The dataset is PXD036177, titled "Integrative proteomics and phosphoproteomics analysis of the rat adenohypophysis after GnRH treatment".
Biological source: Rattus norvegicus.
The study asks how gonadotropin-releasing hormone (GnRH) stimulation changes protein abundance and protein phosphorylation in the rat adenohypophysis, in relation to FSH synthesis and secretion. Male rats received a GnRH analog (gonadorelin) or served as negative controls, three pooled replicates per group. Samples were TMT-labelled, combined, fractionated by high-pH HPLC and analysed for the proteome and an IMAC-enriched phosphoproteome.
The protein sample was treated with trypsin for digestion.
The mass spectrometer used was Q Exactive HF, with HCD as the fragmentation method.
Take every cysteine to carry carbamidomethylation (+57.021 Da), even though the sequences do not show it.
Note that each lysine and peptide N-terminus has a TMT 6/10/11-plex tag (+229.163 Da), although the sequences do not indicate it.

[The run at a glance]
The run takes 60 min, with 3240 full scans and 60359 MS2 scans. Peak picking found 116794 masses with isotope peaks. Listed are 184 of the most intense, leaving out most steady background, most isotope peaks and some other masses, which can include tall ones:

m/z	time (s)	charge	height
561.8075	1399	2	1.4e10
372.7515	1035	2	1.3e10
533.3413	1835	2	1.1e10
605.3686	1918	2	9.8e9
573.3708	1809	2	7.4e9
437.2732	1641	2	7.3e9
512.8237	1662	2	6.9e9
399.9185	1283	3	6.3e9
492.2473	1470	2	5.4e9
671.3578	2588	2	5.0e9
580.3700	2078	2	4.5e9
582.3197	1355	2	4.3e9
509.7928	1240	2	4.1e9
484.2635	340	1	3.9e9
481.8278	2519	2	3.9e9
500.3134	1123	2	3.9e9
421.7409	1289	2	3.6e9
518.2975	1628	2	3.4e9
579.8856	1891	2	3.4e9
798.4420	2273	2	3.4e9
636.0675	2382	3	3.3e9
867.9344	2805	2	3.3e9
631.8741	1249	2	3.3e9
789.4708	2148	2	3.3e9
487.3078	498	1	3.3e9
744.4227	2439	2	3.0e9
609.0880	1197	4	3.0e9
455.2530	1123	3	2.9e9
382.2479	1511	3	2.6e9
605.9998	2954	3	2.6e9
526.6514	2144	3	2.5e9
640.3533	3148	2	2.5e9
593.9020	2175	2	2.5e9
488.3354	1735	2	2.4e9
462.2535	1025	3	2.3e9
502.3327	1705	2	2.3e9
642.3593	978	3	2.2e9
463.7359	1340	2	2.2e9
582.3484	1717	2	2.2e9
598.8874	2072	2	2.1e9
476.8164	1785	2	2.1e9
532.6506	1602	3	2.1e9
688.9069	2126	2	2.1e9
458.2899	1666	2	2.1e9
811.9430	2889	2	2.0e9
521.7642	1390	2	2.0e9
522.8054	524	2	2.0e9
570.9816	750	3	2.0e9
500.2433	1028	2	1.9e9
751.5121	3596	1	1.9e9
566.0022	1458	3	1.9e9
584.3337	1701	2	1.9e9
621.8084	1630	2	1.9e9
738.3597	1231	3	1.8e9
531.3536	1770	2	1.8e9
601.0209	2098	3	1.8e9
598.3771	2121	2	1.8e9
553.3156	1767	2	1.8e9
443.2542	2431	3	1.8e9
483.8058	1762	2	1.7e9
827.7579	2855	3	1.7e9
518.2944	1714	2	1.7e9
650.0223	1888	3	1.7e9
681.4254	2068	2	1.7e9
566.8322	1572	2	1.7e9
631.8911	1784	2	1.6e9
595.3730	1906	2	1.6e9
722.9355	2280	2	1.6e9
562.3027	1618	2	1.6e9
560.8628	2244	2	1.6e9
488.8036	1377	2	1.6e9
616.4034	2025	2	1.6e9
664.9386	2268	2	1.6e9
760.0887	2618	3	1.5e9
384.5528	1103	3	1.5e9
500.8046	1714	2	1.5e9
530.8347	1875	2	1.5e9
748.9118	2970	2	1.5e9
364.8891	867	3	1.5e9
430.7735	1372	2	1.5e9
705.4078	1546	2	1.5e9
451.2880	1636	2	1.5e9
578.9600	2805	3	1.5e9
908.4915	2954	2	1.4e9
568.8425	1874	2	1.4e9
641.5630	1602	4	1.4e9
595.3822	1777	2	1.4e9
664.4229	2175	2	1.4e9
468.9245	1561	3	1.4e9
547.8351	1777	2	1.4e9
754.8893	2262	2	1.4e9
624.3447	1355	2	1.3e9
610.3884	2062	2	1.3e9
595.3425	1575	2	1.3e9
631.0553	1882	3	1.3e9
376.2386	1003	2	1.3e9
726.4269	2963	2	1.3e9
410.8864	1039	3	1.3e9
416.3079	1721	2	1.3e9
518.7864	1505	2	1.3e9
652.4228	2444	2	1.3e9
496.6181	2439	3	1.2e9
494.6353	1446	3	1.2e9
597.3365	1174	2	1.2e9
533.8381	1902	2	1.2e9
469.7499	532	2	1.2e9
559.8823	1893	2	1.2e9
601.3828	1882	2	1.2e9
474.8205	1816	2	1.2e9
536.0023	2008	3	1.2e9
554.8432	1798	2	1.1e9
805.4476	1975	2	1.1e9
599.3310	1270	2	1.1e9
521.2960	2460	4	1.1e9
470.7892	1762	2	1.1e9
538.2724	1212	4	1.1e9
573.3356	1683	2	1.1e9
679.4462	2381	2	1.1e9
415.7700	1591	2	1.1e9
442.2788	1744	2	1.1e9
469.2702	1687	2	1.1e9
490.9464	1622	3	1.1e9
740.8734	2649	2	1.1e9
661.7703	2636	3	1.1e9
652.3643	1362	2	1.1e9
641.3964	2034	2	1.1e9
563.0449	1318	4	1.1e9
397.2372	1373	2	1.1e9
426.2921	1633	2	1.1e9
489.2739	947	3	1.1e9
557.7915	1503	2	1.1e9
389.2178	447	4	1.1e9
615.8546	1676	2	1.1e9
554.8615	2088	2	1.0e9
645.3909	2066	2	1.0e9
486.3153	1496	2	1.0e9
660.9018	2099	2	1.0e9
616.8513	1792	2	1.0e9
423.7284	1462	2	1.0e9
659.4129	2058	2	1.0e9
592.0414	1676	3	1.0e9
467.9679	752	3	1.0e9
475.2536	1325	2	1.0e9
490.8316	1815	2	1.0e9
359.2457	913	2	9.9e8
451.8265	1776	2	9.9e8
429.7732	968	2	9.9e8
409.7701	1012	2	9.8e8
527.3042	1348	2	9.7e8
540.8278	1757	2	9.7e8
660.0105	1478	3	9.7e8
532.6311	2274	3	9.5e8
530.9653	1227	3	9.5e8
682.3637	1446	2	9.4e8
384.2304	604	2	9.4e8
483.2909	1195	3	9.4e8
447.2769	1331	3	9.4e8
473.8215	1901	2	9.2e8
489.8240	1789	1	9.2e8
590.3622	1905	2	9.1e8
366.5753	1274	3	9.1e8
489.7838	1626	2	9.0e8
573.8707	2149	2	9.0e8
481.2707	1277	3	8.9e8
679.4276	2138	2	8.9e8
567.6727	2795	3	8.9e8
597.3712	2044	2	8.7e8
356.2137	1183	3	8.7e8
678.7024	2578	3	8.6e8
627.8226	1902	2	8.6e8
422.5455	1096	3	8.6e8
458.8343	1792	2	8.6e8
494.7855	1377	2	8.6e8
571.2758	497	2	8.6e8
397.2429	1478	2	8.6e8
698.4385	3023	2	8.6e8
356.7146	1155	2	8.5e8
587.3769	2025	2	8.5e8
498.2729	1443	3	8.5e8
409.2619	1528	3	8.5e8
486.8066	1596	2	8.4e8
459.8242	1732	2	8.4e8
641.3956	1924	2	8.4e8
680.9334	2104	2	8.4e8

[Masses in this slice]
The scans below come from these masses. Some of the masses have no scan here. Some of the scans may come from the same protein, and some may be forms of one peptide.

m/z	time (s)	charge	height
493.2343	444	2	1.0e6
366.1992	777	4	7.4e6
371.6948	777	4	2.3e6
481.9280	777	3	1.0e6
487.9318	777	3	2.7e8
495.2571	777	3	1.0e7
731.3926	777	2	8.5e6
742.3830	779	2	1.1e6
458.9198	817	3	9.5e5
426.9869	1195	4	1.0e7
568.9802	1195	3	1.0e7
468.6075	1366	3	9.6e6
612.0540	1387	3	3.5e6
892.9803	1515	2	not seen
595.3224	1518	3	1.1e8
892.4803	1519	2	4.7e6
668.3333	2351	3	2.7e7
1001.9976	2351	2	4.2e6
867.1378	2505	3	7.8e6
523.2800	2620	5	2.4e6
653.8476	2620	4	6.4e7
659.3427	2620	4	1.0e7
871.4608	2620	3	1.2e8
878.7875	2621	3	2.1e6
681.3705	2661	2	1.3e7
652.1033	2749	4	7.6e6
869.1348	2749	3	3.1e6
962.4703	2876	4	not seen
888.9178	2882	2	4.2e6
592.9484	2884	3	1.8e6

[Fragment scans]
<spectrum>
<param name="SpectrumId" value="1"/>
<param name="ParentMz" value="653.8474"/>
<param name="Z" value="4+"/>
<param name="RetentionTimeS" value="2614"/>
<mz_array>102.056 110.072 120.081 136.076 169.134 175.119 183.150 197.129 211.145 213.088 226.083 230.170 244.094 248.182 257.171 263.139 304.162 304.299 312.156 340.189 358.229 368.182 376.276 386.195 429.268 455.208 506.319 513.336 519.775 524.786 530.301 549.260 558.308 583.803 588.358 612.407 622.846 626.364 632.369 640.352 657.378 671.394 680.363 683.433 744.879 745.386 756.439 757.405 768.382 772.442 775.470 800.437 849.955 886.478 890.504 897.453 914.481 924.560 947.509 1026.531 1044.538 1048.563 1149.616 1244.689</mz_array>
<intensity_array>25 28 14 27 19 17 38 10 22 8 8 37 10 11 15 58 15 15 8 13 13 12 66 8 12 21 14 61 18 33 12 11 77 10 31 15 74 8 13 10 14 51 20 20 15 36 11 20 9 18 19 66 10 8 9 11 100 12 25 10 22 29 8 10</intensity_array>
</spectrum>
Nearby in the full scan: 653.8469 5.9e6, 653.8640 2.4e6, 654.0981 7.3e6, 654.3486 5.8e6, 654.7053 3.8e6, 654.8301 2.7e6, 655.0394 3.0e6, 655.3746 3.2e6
Leading candidate: QAEIENPLEDPVTGDYVHK
Posterior probability: 0.99
Source protein: V-type proton ATPase 116 kDa subunit a 1 (Atp6v0a1, P25286)
Matched peaks:
  914.481 b6
  558.308 b3
  622.846 y9++
  800.437 b5
  376.276 y1
  513.336 y2
  263.139 internal YV
  671.394 b4
  183.150 internal PL-CO
  230.170 whole tag
  524.786 y7++
  1048.563 y7
  110.072 imm(H)
  136.076 imm(Y)
  947.509 y6
  102.056 imm(E)
  211.145 internal PL
  680.363 y10++
  775.470 y4
  169.134 internal PV-CO
  772.442 a5
  257.171 y2++
  612.407 y3
  744.879 y11++
  340.189 internal PLE
  358.229 b1
  429.268 b2
  897.453 b6-NH3
  1244.689 y9
  849.955 y13++
  197.129 internal PV
  244.094 internal EN
  890.504 y5
  226.083 internal EN-H2O
  213.088 internal DP
  312.156 internal DPV

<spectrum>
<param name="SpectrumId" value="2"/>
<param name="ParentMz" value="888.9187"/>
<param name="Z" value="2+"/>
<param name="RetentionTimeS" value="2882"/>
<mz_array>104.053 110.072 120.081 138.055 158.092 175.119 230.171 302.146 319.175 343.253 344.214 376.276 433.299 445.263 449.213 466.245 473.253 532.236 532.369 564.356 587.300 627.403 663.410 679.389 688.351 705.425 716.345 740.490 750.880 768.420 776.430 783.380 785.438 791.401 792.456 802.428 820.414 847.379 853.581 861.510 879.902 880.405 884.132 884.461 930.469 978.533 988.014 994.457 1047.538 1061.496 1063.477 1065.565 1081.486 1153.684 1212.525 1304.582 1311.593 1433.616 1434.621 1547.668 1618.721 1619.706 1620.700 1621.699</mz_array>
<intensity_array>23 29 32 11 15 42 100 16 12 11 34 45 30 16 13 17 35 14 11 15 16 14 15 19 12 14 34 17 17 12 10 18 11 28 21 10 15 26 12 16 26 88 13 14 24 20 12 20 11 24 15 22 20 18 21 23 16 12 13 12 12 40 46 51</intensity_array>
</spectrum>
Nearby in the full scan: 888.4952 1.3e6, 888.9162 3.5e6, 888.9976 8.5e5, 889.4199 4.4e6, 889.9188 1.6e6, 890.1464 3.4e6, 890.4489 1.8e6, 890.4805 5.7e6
Leading candidate: NENEMFSMVFSGR
Posterior probability: 0.99
Source protein: V-type proton ATPase 116 kDa subunit a 1 (Atp6v0a1, P25286)
Matched peaks:
  230.171 whole tag
  880.405 precursor-NH3++
  175.119 y1
  473.253 b2
  716.345 b4
  344.214 b1
  120.081 imm(F)
  847.379 b5
  879.902 precursor-H2O++
  1061.496 y9
  104.053 imm(M)
  1304.582 y11
  1212.525 b8
  1081.486 b7
  994.457 b6
  783.380 y7
  466.245 y4
  302.146 y3-NH3
  1311.593 b9
  587.300 b3
  445.263 a2
  1063.477 b7-H2O
  158.092 y1-NH3
  1434.621 y12 iso1
  449.213 y4-NH3
  1433.616 y12
  319.175 y3
  688.351 a4

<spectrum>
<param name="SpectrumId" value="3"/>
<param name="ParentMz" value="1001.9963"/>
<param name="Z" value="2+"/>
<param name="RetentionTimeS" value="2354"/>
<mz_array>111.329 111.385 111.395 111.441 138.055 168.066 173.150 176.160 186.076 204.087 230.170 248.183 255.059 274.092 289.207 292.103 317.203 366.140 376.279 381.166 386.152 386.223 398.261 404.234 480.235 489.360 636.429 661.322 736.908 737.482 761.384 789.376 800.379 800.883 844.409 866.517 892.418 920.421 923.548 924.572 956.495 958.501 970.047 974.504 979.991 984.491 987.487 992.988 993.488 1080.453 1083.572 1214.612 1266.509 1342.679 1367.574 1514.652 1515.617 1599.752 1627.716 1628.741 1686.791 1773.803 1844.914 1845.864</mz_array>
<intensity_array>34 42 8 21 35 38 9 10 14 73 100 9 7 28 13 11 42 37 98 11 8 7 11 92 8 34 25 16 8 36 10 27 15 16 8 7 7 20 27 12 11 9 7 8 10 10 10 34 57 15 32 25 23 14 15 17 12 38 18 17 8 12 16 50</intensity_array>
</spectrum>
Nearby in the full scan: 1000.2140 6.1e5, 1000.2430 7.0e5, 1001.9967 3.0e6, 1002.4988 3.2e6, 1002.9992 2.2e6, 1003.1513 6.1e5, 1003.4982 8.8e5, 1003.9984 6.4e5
Leading candidate: SSPCQMCGETFLK
Posterior probability: 0.99
Source protein: Tetraspanin-31 (Tspan31, Q5U1V9)
Matched peaks:
  230.170 whole tag
  376.279 y1
  404.234 b2
  993.488 precursor-NH3++
  317.203 b1
  1599.752 y11
  737.482 y4
  489.360 y2
  992.988 precursor-H2O++
  1083.572 y7
  923.548 y6
  789.376 b5
  1214.612 y8
  636.429 y3
  1266.509 b9
  920.421 b6
  1627.716 b12
  1514.652 b11
  800.883 y11++ iso1
  661.322 b4
  1080.453 b7
  1367.574 b10
  800.379 y11++
  1342.679 y9
  289.207 a1
  761.384 a5
  1686.791 y12
  386.152 internal PCQ
  866.517 y5
  386.223 b2-H2O

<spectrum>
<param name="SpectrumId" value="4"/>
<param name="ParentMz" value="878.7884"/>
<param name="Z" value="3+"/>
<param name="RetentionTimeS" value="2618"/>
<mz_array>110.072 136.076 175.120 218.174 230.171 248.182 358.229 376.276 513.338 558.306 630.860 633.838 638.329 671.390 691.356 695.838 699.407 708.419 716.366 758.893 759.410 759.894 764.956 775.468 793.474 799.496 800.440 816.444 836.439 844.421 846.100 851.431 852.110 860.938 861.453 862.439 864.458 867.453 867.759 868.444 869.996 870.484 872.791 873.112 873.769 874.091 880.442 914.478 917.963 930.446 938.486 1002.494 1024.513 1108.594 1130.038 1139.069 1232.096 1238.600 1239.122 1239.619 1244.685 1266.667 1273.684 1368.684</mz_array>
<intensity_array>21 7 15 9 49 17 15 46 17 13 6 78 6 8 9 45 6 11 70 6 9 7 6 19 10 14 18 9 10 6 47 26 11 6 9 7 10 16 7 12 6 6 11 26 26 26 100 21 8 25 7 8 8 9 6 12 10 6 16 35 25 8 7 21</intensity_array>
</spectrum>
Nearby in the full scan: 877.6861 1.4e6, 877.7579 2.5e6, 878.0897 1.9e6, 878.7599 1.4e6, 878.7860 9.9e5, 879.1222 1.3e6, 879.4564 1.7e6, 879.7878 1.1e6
Leading candidate: unassigned

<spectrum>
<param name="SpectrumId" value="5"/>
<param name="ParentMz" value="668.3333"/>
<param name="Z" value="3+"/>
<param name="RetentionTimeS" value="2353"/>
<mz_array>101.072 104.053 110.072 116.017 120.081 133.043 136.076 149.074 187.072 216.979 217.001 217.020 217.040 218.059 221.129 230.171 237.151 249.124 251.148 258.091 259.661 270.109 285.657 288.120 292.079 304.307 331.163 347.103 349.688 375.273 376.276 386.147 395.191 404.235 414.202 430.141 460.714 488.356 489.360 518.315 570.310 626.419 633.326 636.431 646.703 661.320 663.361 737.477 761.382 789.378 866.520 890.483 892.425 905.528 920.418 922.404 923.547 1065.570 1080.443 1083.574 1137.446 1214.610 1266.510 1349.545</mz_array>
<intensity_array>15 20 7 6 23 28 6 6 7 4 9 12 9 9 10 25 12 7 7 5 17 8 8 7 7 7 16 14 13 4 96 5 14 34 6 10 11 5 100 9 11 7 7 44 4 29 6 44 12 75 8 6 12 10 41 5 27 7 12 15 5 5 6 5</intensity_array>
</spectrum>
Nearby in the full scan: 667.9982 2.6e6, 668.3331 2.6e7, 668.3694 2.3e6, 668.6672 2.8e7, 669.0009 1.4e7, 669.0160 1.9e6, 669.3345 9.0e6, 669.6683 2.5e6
Same neutral mass as scan 3, in a different charge state and at about the same time. Shared peaks include that scan's y1, y2, y3, y4, y5, y6, y7 and y8.
Leading candidate: SSPCQMCGETFLK
Posterior probability: 0.99
Source protein: Tetraspanin-31 (Tspan31, Q5U1V9)
Matched peaks:
  489.360 y2
  376.276 y1
  789.378 b5
  636.431 y3
  737.477 y4
  920.418 b6
  404.235 b2
  661.320 b4
  133.043 imm(C(cam))
  923.547 y6
  230.171 whole tag
  120.081 imm(F)
  104.053 imm(M)
  101.072 imm(Q)
  1083.574 y7
  347.103 internal CGE
  892.425 a6
  761.382 a5
  1080.443 b7
  905.528 y6-H2O
  221.129 internal TF-CO
  218.059 internal CG
  270.109 internal GET-H2O
  866.520 y5
  633.326 a4
  288.120 internal GET
  1065.570 y7-H2O
  187.072 internal GE
  292.079 internal MC
  249.124 internal TF
  1266.510 b9
  1214.610 y8
  258.091 internal PC
  386.147 internal PCQ
  1349.545 b10-H2O

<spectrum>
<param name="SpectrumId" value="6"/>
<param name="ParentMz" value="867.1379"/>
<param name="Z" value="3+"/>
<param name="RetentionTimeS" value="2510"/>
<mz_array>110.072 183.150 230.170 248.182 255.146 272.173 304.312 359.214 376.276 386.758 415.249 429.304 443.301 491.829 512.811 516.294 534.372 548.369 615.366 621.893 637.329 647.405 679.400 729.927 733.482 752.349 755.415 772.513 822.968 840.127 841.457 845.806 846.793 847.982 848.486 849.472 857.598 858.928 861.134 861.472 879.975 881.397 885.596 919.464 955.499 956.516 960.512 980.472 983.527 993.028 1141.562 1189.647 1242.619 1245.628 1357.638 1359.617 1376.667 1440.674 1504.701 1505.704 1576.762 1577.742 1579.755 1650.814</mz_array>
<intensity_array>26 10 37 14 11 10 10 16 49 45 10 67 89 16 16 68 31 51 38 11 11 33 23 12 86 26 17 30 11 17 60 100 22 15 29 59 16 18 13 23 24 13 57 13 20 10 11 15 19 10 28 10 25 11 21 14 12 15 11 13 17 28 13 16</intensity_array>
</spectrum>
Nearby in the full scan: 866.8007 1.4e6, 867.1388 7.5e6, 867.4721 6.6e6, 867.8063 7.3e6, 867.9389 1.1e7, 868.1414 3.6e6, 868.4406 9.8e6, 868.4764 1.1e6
Leading candidate: KANIPIM[Oxidation]DTGENPEVPFPR
Posterior probability: 0.99
Source protein: V-type proton ATPase 116 kDa subunit a 1 (Atp6v0a1, P25286)
Matched peaks:
  845.806 precursor-CH4SO+++
  443.301 b4++
  516.294 y4
  841.457 y7
  885.596 b4
  548.369 b6++
  386.758 b3++
  615.366 y5
  230.170 whole tag
  772.513 b3
  1141.562 y10
  1242.619 y11
  879.975 b12++
  861.472 precursor-NH3+++
  679.400 b8++
  1357.638 y12
  955.499 y8
  857.598 a4
  491.829 b5++
  1650.814 y15-CH4SO
  1440.674 y13-CH4SO
  1505.704 y13 iso1
  861.134 precursor-H2O+++
  729.927 b9++
  822.968 b11++
  621.893 b7++
  255.146 y2-NH3
  1504.701 y13
  993.028 b14++
  272.173 y2
Looks chimeric with: EMFDEVSYEK, 2+, precursor 867.94. Ions: y1 376.276, b4 752.349, y4 755.415, b5 881.397, y6 983.527, y8 1245.628, y9 1376.667

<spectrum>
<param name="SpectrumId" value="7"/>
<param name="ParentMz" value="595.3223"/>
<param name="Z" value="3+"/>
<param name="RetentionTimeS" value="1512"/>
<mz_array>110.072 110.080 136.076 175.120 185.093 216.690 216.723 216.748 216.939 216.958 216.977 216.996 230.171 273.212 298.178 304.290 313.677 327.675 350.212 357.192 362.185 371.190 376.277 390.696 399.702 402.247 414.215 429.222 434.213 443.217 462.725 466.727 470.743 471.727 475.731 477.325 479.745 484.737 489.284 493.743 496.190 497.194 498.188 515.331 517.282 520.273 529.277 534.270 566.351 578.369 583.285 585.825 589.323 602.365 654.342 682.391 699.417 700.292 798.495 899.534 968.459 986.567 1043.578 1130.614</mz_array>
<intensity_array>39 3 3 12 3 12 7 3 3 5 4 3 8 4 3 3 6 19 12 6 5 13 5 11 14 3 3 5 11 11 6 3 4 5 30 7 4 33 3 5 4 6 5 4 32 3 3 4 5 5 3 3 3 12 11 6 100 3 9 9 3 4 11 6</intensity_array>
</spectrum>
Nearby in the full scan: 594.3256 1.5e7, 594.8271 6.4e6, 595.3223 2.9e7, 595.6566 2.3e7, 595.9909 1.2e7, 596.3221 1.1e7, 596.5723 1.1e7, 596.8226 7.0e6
Leading candidate: GTEHSGSTVPSILNR
Posterior probability: 0.99
Source protein: V-type proton ATPase 116 kDa subunit a 1 (Atp6v0a1, P25286)
Matched peaks:
  699.417 y6
  110.072 imm(H)
  484.737 b8-H2O++
  517.282 b3
  327.675 b4++
  399.702 b6++
  371.190 b5++
  602.365 y5
  175.120 y1
  350.212 y6++
  390.696 b6-H2O++
  654.342 b4
  443.217 b7++
  434.213 b7-H2O++
  1043.578 y10
  899.534 y8
  230.171 whole tag
  1130.614 y11
  682.391 y6-NH3
  362.185 b5-H2O++
  493.743 b8++
  534.270 b9-H2O++
  986.567 y9
  515.331 y4
  402.247 y3
  298.178 internal TVP
  489.284 a3
  589.323 precursor-H2O+++
  968.459 b8-H2O
  185.093 internal PS

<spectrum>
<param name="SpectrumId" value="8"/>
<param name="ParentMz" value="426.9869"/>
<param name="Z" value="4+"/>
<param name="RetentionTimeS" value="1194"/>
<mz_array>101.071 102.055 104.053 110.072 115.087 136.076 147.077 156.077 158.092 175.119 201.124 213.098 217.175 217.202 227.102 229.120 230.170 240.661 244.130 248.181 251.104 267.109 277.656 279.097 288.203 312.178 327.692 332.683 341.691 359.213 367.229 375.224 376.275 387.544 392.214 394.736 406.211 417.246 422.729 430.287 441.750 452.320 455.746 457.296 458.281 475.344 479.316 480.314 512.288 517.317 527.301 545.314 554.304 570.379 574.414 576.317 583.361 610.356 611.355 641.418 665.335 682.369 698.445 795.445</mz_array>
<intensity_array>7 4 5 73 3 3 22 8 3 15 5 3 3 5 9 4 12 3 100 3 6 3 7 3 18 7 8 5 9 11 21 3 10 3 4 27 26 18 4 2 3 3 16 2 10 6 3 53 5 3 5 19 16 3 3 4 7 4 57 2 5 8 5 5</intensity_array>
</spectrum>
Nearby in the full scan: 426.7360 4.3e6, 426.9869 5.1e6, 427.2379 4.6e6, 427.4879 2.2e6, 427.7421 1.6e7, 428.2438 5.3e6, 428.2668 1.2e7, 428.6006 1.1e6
Leading candidate: EVSHEVIQHELR
Posterior probability: 0.99
Source protein: RB binding protein 6, ubiquitin ligase (Rbbp6, A0ABK0LEQ4)
Matched peaks:
  110.072 imm(H)
  406.211 b5++
  545.314 b3
  417.246 y3
  288.203 y2
  455.746 b6++
  554.304 y4
  175.119 y1
  230.170 whole tag
  359.213 b1
  458.281 b2
  341.691 b4++
  682.369 b4
  277.656 y4++
  101.071 imm(Q)
  665.335 y5-NH3
  512.288 b7++
  795.445 y6
  527.301 b3-H2O
  332.683 b4-H2O++
  102.055 imm(E)
  422.729 precursor-NH3++++
  576.317 b8++
  158.092 y1-NH3
  387.544 y9+++
  517.317 a3
  430.287 a2

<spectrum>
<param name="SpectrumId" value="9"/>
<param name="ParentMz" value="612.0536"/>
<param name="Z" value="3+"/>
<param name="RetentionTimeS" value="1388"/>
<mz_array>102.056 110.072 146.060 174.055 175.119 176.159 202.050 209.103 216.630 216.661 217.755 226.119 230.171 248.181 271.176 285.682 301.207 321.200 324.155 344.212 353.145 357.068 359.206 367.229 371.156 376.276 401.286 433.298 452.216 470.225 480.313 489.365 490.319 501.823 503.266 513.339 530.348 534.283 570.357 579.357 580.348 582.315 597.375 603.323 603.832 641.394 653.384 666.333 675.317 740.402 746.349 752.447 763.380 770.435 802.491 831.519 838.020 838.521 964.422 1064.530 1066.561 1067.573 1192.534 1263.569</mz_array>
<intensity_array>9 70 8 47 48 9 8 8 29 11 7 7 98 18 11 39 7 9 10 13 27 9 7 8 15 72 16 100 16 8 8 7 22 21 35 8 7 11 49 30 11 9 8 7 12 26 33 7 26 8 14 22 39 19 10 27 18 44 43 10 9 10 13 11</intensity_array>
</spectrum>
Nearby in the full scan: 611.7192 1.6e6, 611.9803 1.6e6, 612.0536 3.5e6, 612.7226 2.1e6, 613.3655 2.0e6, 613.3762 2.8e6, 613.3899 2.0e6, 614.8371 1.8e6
Leading candidate: unidentified

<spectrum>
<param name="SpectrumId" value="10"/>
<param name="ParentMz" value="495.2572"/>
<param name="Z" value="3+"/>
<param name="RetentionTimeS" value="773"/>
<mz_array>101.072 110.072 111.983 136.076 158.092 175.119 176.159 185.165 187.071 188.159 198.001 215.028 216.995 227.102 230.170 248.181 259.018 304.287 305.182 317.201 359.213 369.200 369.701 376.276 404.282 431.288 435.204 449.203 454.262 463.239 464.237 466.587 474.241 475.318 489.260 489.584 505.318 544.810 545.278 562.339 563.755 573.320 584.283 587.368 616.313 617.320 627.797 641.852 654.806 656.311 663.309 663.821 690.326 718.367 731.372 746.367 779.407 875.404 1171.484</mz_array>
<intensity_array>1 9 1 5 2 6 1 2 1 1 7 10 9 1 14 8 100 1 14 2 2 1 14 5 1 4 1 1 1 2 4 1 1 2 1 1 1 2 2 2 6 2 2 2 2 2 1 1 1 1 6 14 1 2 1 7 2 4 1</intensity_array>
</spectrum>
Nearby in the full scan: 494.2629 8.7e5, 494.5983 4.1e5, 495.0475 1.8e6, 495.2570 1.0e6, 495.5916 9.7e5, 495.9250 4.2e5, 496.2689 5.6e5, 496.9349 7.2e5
Leading candidate: SHYEEGPGK + a sodium ion in place of a proton (+21.982 Da) (site open)
Posterior probability: 0.90
Source protein: Cytochrome c oxidase subunit 7C, mitochondrial (Cox7c, P80432)
Matched peaks:
  230.170 whole tag
  369.701 y5++
  110.072 imm(H)
  746.367 b4
  376.276 y1
  136.076 imm(Y)
  587.368 y4
  617.320 b3
  317.201 b1
  718.367 a4
  584.283 y8++
  454.262 b2
  449.203 b5++
  489.260 precursor-H2O+++
  489.584 precursor-NH3+++

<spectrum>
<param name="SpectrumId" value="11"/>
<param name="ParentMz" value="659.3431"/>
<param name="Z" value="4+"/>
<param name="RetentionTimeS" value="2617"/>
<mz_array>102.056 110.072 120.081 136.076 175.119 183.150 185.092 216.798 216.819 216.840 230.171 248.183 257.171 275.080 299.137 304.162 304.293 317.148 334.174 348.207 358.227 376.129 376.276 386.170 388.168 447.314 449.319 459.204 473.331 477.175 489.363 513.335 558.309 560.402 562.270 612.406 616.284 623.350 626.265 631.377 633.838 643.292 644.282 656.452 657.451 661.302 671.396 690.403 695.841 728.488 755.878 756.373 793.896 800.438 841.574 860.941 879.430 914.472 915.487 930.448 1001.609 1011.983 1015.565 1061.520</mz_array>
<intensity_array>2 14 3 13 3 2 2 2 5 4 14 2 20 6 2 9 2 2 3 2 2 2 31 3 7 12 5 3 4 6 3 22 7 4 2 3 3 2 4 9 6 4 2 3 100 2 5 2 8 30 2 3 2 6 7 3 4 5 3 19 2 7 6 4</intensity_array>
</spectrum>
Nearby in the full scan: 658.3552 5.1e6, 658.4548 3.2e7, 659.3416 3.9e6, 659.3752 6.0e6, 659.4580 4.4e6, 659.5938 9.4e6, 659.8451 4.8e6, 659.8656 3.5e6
Compared with scan 1, the neutral mass is about 21.98 Da heavier. Shared peaks include scan 1's b3, b4, b5, b6, y1, y2, y2++ and y3. Moved by the same mass, divided by the ion's charge: scan 1's y11++ to 755.878, y13++ to 860.941.
Leading candidate: QAEIENPLEDPVTGDYVHK and a sodium ion in place of a proton (+21.982 Da), position not fixed by the fragments
Posterior probability: 0.90
Source protein: V-type proton ATPase 116 kDa subunit a 1 (Atp6v0a1, P25286)
Matched peaks:
  376.276 y1
  513.335 y2
  257.171 y2++
  230.171 whole tag
  110.072 imm(H)
  136.076 imm(Y)
  558.309 b3
  800.438 b5
  914.472 b6
  671.396 b4
  612.406 y3
  756.373 y11++ iso1
  860.941 y13++
  755.878 y11++
  102.056 imm(E)
  358.227 b1

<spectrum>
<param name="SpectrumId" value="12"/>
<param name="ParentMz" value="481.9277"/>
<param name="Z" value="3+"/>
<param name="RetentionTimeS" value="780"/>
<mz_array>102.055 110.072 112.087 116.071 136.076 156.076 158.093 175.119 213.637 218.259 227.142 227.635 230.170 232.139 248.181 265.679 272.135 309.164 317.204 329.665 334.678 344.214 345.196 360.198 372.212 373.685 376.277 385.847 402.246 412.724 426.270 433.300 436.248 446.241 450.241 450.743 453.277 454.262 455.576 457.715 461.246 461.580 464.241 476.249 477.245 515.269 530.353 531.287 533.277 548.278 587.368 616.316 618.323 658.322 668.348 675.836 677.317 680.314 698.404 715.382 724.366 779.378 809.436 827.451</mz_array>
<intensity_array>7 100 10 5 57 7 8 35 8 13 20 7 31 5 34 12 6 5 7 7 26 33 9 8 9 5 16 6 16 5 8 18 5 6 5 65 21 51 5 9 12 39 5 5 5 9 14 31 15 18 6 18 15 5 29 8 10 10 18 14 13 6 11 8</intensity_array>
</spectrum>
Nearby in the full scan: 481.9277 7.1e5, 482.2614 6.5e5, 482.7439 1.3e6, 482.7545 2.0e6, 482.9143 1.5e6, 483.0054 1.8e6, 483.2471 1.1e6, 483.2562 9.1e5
Against scan 10, the neutral mass is about 39.99 Da lighter. The peaks in common include scan 10's b1, b2, y1 and y4.
Leading candidate: SHYEE[Dehydrated]GPGK
Posterior probability: 0.80
Not ruled out: SHYE[Dehydrated]EGPGK, probability 0.10
Same sequence; the site is what is uncertain.
Source protein: Cytochrome c oxidase subunit 7C, mitochondrial (Cox7c, P80432)
Matched peaks (first sequence):
  110.072 imm(H)
  136.076 imm(Y)
  454.262 b2
  230.170 whole tag
  433.300 y2
  698.404 y5
  376.277 y1
  530.353 y3
  265.679 y3++
  809.436 y6-H2O
  457.715 b6++
  426.270 a2
  827.451 y6
  317.204 b1
  227.635 b2++
  102.055 imm(E)
  587.368 y4
  436.248 b2-H2O
  476.249 precursor-NH3+++
  373.685 b4++
  309.164 b3++

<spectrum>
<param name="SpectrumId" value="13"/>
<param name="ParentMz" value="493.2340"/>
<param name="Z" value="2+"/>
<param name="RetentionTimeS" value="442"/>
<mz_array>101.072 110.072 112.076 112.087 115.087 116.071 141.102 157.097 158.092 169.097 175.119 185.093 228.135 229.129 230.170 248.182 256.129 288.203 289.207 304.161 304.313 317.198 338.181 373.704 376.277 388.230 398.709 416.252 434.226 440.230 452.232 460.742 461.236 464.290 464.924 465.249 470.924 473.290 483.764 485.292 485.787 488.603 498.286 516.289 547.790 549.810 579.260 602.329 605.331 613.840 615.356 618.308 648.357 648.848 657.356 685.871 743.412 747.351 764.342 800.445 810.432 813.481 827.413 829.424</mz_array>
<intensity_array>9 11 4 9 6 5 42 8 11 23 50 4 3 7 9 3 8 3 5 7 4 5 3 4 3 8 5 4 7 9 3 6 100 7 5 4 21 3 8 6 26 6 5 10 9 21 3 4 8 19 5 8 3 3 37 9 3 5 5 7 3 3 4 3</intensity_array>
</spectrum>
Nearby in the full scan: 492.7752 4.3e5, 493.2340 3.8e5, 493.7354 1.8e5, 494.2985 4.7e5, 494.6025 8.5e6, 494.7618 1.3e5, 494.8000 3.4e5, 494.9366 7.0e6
Leading candidate: no reliable match

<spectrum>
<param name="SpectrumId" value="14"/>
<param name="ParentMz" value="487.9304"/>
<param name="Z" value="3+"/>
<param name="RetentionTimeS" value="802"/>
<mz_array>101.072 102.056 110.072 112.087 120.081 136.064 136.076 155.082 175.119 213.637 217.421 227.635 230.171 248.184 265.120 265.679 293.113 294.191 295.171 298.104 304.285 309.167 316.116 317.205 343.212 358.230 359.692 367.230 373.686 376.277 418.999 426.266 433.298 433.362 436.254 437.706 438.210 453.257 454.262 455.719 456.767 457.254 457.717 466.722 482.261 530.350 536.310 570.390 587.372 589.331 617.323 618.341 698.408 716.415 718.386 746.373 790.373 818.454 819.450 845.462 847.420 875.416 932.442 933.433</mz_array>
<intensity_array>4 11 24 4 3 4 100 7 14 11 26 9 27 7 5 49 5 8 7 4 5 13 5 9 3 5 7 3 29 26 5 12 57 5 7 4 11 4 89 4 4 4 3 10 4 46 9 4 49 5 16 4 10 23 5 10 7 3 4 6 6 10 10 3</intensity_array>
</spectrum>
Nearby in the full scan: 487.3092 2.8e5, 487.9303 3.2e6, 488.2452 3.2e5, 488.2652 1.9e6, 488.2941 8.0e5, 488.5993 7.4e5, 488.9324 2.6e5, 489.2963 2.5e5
Against scan 10, this peptide measures about 21.98 Da lighter. The peaks in common include scan 10's b1, b2, b3, b4, y1 and y4. Moved by the same mass, divided by the ion's charge: scan 10's b5++ to 438.210.
Leading candidate: SHYEEGPGK
Posterior probability: 0.99
Source protein: Cytochrome c oxidase subunit 7C, mitochondrial (Cox7c, P80432)
Matched peaks:
  136.076 imm(Y)
  454.262 b2
  433.298 y2
  265.679 y3++
  587.372 y4
  530.350 y3
  373.686 b4++
  230.171 whole tag
  376.277 y1
  110.072 imm(H)
  716.415 y5
  617.323 b3
  309.167 b3++
  426.266 a2
  438.210 b5++
  102.056 imm(E)
  466.722 b6++
  875.416 b5
  698.408 y5-H2O
  746.373 b4
  932.442 b6
  227.635 b2++
  317.205 b1
  294.191 y4++
  436.254 b2-H2O
  155.082 internal GP
  845.462 y6
  847.420 a5
  316.116 internal EEG
  589.331 a3
  293.113 internal YE
  265.120 internal YE-CO
  482.261 precursor-NH3+++
  298.104 internal EEG-H2O
  457.717 b6-H2O++

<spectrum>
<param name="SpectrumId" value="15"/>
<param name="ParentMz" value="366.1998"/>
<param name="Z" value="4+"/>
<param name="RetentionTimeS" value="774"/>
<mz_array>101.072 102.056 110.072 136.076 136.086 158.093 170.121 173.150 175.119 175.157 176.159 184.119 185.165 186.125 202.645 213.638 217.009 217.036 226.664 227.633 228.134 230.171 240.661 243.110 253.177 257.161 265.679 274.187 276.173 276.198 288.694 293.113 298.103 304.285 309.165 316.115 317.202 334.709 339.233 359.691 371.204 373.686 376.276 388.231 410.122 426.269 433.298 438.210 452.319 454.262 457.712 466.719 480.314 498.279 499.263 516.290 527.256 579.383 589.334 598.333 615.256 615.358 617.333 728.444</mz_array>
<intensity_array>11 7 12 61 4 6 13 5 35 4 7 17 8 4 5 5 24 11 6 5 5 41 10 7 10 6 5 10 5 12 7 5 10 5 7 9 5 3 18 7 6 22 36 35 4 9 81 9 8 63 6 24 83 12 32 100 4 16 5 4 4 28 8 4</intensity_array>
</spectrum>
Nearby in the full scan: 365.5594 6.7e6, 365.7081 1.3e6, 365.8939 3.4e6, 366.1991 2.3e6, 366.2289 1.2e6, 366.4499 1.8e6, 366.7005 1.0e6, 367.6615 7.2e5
The same neutral mass as scan 14, at another charge and at about the same time. Shared peaks include scan 14's b2++, b3++, b4++, b5++, b6++, y1, y2 and y3++.
Leading candidate: SHYEEGPGK
Posterior probability: 0.99
Source protein: Cytochrome c oxidase subunit 7C, mitochondrial (Cox7c, P80432)
Matched peaks:
  433.298 y2
  454.262 b2
  136.076 imm(Y)
  230.171 whole tag
  376.276 y1
  466.719 b6++
  373.686 b4++
  110.072 imm(H)
  298.103 internal EEG-H2O
  438.210 b5++
  316.115 internal EEG
  426.269 a2
  102.056 imm(E)
  309.165 b3++
  457.712 b6-H2O++
  317.202 b1
  265.679 y3++
  227.633 b2++
  589.334 a3
Looks chimeric with: HLVQNVR, 3+, precursor 365.56. Ions: y1 175.119, y2 274.187, y3 388.231, b2 480.314, y4 516.290, b3 579.383, y5 615.358, y6 728.444

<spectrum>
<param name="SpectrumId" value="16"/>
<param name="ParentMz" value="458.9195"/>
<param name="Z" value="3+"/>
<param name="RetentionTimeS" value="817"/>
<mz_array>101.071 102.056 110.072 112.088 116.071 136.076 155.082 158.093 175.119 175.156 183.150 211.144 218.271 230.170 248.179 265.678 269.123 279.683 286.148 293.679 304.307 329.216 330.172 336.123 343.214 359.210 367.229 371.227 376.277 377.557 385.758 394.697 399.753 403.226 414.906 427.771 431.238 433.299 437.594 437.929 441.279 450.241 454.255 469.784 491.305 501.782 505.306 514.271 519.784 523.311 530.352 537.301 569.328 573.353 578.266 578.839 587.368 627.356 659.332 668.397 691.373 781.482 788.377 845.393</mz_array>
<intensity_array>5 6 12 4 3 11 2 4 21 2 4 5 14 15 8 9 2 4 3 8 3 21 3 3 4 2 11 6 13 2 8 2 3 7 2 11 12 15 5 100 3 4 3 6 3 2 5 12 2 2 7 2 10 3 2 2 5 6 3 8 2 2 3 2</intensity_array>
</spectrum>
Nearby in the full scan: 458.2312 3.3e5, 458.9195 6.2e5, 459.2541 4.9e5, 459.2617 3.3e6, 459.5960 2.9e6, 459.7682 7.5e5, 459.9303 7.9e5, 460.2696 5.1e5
Relative to scan 14, the neutral mass is about 87.03 Da lighter. Recurring here: scan 14's y1, y2, y3, y3++ and y4. Moved by the same mass, divided by the ion's charge: scan 14's b2 to 367.229 (b1 here), b4 to 659.332 (b3 here), b4++ to 330.172 (b3++ here), b5 to 788.377 (b4 here), b5++ to 394.697 (b4++ here).
Leading candidate: HYEEGPGK
Posterior probability: 0.99
Source protein: Cytochrome c oxidase subunit 7C, mitochondrial (Cox7c, P80432)
Matched peaks:
  433.299 y2
  230.170 whole tag
  376.277 y1
  110.072 imm(H)
  367.229 b1
  136.076 imm(Y)
  265.678 y3++
  530.352 y3
  102.056 imm(E)
  587.368 y4
  330.172 b3++
  659.332 b3
  788.377 b4
  845.393 b5
  394.697 b4++

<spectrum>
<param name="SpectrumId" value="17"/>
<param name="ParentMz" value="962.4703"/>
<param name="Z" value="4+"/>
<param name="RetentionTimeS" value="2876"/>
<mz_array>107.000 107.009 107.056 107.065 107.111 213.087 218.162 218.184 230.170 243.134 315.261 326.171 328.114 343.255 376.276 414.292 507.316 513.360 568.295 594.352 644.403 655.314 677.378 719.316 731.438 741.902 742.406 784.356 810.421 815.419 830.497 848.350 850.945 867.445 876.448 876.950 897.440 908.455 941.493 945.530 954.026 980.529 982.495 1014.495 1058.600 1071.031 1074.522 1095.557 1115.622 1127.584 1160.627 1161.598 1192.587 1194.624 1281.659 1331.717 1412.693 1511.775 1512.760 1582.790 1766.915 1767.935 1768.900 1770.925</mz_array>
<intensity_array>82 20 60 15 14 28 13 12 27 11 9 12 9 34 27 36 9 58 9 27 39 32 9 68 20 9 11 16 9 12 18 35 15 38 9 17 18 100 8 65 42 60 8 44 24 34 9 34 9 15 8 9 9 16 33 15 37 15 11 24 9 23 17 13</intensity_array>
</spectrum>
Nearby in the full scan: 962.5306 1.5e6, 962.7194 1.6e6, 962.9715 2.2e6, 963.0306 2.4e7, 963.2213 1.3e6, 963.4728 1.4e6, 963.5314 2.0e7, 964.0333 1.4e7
Leading candidate: KTQQFFDEM[Oxidation]ADPDLLEESSSLLEPNEM[Oxidation]GR
Posterior probability: 0.90
Source protein: V-type proton ATPase 116 kDa subunit a 1 (Atp6v0a1, P25286)
Matched peaks:
  908.455 b11++
  719.316 y6
  1014.495 b13++
  848.350 y7
  1071.031 b14++
  655.314 y6-CH4SO
  230.170 whole tag
  897.440 y8-CH4SO
  784.356 y7-CH4SO
  1127.584 b15++
  850.945 b10++
  326.171 internal PDL
  815.419 b9++
  742.406 b8++ iso1
  1074.522 y9
  677.378 b7++
  568.295 internal PDLLE
  328.114 internal DPD
  741.902 b8++

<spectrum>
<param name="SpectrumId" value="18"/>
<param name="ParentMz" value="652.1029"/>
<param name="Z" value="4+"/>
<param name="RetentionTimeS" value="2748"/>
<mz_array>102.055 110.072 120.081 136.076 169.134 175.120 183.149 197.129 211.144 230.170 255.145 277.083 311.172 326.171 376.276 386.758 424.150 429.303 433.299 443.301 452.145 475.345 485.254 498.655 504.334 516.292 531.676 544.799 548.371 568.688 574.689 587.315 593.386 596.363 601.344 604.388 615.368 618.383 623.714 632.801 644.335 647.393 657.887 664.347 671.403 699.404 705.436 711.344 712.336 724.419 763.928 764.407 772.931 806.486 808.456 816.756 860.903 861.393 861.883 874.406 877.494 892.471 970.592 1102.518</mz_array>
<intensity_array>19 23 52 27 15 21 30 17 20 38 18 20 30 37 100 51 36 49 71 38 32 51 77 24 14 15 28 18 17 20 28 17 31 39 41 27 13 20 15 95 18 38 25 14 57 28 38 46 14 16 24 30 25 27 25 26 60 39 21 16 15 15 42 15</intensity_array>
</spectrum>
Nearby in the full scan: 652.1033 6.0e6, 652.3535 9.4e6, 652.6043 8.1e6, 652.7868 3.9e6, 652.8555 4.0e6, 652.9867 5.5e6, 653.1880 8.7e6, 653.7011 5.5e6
Leading candidate: KANIPIMDTGENPEVPFPR, carrying a sodium ion in place of a proton (+21.982 Da) at an undetermined site
Posterior probability: 0.40
Not ruled out: other, probability 0.60
Source protein: V-type proton ATPase 116 kDa subunit a 1 (Atp6v0a1, P25286), if the peptide is right
Matched peaks:
  632.801 y11++
  860.903 y15++
  671.403 b8++
  120.081 imm(F)
  386.758 b3++
  230.170 whole tag
  443.301 b4++
  326.171 internal PEV
  175.120 y1
  102.055 imm(E)
  255.145 y2-NH3
  548.371 b6++
  516.292 y4
  615.368 y5

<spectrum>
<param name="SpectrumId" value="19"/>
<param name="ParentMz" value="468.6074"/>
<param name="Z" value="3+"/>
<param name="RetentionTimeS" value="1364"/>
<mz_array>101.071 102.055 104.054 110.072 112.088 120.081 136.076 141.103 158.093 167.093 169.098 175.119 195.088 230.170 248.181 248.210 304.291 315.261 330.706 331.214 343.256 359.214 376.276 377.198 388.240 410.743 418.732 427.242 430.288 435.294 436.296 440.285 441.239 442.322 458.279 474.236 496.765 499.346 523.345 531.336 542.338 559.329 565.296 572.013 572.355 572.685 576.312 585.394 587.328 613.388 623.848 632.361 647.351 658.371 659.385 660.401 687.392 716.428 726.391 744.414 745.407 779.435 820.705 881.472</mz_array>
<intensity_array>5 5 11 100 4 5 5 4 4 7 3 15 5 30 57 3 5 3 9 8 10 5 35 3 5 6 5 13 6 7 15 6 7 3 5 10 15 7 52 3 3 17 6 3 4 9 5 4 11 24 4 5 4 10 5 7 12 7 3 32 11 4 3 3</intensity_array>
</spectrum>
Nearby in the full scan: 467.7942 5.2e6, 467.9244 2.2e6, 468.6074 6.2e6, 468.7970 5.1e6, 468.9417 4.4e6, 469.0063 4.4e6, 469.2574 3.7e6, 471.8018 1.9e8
Leading candidate: LSEQGHFK
Posterior probability: 0.99
Source protein: RB binding protein 6, ubiquitin ligase (Rbbp6, A0ABK0LEQ4)
Matched peaks:
  110.072 imm(H)
  523.345 y2
  376.276 y1
  744.414 b5
  230.170 whole tag
  559.329 b3
  687.392 b4
  343.256 b1
  330.706 y3++
  660.401 y3
  167.093 internal GH-CO
  441.239 b6++
  430.288 b2
  101.071 imm(Q)
  120.081 imm(F)
  102.055 imm(E)
  359.214 y4++
  195.088 internal GH
  315.261 a1
  531.336 a3
  726.391 b5-H2O
  881.472 b6

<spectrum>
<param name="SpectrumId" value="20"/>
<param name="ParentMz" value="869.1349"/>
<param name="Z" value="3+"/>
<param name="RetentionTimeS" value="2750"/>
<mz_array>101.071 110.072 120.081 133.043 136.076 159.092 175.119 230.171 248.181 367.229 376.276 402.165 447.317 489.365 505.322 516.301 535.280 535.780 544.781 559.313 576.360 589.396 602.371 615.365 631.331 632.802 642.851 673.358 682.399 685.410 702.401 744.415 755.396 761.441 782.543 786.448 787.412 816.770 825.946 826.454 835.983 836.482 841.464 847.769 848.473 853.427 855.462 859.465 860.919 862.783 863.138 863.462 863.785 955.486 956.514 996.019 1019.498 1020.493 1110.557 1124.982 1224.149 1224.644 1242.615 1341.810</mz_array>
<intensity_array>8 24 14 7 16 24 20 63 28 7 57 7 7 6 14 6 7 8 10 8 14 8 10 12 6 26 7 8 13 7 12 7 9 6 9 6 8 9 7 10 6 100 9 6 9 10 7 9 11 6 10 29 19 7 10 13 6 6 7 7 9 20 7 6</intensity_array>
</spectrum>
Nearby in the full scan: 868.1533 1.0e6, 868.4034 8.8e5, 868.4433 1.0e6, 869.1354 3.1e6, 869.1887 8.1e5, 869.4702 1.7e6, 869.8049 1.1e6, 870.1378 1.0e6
Relative to scan 6, the neutral mass is about 5.99 Da heavier. Recurring here: that scan's y4, y5, y7, y8 and y11. Moved by the same mass, divided by the ion's charge: scan 6's b8++ to 682.399, b11++ to 825.946, b14++ to 996.019.
Leading candidate: KANIPIMDTGENPEVPFPR plus a sodium ion in place of a proton (+21.982 Da), site not determined
Posterior probability: 0.90
Source protein: V-type proton ATPase 116 kDa subunit a 1 (Atp6v0a1, P25286)
Matched peaks:
  230.171 whole tag
  863.462 precursor-NH3+++
  175.119 y1
  120.081 imm(F)
  682.399 b8++
  996.019 b14++
  615.365 y5
  860.919 y15++
  863.138 precursor-H2O+++
  826.454 b11++ iso1
  841.464 y7
  1242.615 y11
  825.946 b11++
  955.486 y8
  744.415 y6
  761.441 b10++
  516.301 y4

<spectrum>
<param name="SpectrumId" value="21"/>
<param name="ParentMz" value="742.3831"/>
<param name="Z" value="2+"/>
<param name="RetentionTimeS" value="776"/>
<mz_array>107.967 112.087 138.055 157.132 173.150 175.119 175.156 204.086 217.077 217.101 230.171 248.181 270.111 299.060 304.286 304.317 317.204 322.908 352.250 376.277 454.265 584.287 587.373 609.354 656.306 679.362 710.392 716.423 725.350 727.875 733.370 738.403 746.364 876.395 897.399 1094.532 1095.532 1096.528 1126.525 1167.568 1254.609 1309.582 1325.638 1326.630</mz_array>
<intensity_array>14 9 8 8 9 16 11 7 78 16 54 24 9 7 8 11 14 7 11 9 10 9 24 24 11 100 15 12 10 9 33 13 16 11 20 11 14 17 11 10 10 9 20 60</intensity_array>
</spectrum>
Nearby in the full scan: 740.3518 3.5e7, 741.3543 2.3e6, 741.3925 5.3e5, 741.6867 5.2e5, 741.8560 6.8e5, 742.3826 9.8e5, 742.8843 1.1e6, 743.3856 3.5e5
Same neutral mass as scan 10, in a different charge state and at about the same time. Recurring here: scan 10's b1, b2, b4, y1, y4 and y8++.
Leading candidate: SHYEEGPGK plus a sodium ion in place of a proton (+21.982 Da), site not determined
Posterior probability: 0.90
Source protein: Cytochrome c oxidase subunit 7C, mitochondrial (Cox7c, P80432)
Matched peaks:
  230.171 whole tag
  733.370 precursor-H2O++
  587.373 y4
  897.399 b5
  746.364 b4
  317.204 b1
  738.403 y5
  1167.568 y8
  454.265 b2
  584.287 y8++
  376.277 y1

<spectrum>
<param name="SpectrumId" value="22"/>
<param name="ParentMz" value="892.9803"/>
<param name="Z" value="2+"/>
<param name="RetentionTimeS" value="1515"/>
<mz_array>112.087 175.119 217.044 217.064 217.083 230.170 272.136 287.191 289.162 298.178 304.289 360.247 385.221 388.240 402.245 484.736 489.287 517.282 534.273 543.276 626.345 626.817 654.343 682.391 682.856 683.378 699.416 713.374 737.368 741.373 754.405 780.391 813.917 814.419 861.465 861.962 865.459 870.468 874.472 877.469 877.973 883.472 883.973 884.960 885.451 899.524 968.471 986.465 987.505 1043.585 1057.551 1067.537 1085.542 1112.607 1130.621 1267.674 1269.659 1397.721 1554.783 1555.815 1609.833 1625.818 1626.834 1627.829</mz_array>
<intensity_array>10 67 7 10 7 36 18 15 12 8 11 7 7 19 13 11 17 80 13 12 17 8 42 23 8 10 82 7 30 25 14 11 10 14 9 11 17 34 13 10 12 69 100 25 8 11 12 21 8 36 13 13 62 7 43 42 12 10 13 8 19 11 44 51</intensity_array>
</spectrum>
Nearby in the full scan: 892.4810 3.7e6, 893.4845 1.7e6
Leading candidate: GTEHSGSTVPSILNR isolated at M+1
Posterior probability: 0.99
Source protein: V-type proton ATPase 116 kDa subunit a 1 (Atp6v0a1, P25286)
Matched peaks:
  883.973 precursor-NH3++
  699.416 y6
  517.282 b3
  883.472 precursor-H2O++
  175.119 y1
  1085.542 b9
  1130.621 y11
  654.343 b4
  1267.674 y12
  1043.585 y10
  230.170 whole tag
  741.373 b5
  682.391 y6-NH3
  986.465 b8
  388.240 b2
  1609.833 b14
  272.136 y2-NH3
  626.345 a4
  489.287 a3
  287.191 b1
  1067.537 b9-H2O
  402.245 y3
  534.273 b9-H2O++
  1057.551 a9
  289.162 y2
  968.471 b8-H2O
  543.276 b9++
  484.736 b8-H2O++
  899.524 y8
  780.391 b6-H2O
  112.087 imm(R-NH3)
  682.856 b12-H2O++
  298.178 internal TVP
  1112.607 y11-H2O
  385.221 y3-NH3
  713.374 a5
  360.247 a2

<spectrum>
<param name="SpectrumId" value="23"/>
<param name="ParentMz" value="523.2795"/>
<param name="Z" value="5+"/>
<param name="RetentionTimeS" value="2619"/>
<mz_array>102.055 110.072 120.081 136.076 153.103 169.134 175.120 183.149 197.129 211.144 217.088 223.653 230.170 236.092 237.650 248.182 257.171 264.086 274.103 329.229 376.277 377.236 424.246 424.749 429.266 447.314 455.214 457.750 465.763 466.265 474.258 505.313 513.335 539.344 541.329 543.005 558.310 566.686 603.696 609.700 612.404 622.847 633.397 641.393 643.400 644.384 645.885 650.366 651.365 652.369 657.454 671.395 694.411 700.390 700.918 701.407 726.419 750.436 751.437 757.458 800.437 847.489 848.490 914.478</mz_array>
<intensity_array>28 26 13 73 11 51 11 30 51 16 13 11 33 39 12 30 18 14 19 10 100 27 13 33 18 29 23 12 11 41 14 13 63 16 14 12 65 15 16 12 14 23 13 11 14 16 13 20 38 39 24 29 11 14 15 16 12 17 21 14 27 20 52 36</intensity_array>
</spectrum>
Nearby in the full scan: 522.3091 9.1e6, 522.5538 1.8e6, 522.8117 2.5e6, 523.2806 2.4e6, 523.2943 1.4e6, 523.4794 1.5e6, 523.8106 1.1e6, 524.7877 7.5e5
Same neutral mass as scan 1, at another charge and at about the same time. The peaks in common include that scan's b4, b5, b6, y1, y2, y2++, y3 and y9++.
Leading candidate: QAEIENPLEDPVTGDYVHK
Posterior probability: 0.99
Source protein: V-type proton ATPase 116 kDa subunit a 1 (Atp6v0a1, P25286)
Matched peaks:
  376.277 y1
  136.076 imm(Y)
  558.310 b3
  513.335 y2
  914.478 b6
  230.170 whole tag
  671.395 b4
  102.055 imm(E)
  800.437 b5
  110.072 imm(H)
  455.214 internal PLED
  622.847 y9++
  274.103 internal TGD
  429.266 b2
  257.171 y2++
  643.400 a4
  474.258 y6++
  757.458 y4-H2O
  612.404 y3

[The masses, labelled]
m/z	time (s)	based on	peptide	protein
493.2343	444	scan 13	no label	-
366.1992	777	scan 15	SHYEEGPGK	Cox7c
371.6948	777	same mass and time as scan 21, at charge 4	SHYEEGPGK plus a sodium ion in place of a proton (+21.982 Da), site not determined	Cox7c
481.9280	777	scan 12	SHYEE[Dehydrated]GPGK (site uncertain)	Cox7c
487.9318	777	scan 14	SHYEEGPGK	Cox7c
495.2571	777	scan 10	SHYEEGPGK plus a sodium ion in place of a proton (+21.982 Da), site not determined	Cox7c
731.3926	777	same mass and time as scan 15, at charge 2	SHYEEGPGK	Cox7c
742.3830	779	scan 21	SHYEEGPGK plus a sodium ion in place of a proton (+21.982 Da), site not determined	Cox7c
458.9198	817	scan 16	HYEEGPGK	Cox7c
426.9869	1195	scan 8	EVSHEVIQHELR	Rbbp6
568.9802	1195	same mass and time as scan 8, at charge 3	EVSHEVIQHELR	Rbbp6
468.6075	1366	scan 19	LSEQGHFK	Rbbp6
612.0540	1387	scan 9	no label	-
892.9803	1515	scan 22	GTEHSGSTVPSILNR isolated at M+1	Atp6v0a1
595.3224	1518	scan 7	GTEHSGSTVPSILNR	Atp6v0a1
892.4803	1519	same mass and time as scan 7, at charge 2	GTEHSGSTVPSILNR	Atp6v0a1
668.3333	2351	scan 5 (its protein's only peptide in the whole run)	SSPCQMCGETFLK	Tspan31 (rests on one peptide)
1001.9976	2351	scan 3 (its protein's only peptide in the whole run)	SSPCQMCGETFLK	Tspan31 (rests on one peptide)
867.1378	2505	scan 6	KANIPIM[Oxidation]DTGENPEVPFPR	Atp6v0a1
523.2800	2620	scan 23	QAEIENPLEDPVTGDYVHK	Atp6v0a1
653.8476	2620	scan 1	QAEIENPLEDPVTGDYVHK	Atp6v0a1
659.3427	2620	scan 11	QAEIENPLEDPVTGDYVHK with a sodium ion in place of a proton (+21.982 Da); the site is not settled	Atp6v0a1
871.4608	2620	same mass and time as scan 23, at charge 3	QAEIENPLEDPVTGDYVHK	Atp6v0a1
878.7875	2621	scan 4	no label	-
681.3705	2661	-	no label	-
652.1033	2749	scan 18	KANIPIMDTGENPEVPFPR with a sodium ion in place of a proton (+21.982 Da); the site is not settled (only a guess)	Atp6v0a1, if the peptide is right
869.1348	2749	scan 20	KANIPIMDTGENPEVPFPR with a sodium ion in place of a proton (+21.982 Da) (unlocalised)	Atp6v0a1
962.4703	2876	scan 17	KTQQFFDEM[Oxidation]ADPDLLEESSSLLEPNEM[Oxidation]GR	Atp6v0a1
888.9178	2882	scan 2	NENEMFSMVFSGR	Atp6v0a1
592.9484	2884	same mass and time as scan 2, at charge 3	NENEMFSMVFSGR	Atp6v0a1

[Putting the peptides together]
- Scans 1, 2, 6, 7, 11, 17, 20, 22 and 23: 5 peptides of V-type proton ATPase 116 kDa subunit a 1 (Atp6v0a1, P25286). These scans cover residues 74-92, 134-162, 199-217, 340-354 and 435-447 of its 838 residues. Scan 18 may belong here too.
- Scans 8 and 19: 2 peptides of RB binding protein 6, ubiquitin ligase (Rbbp6, A0ABK0LEQ4). These scans cover residues 1416-1427 and 1471-1478 of its 1827 residues.
- Scans 10, 12, 14, 15, 16 and 21: 2 peptides of Cytochrome c oxidase subunit 7C, mitochondrial (Cox7c, P80432). These scans cover residues 17-25 of its 63 residues.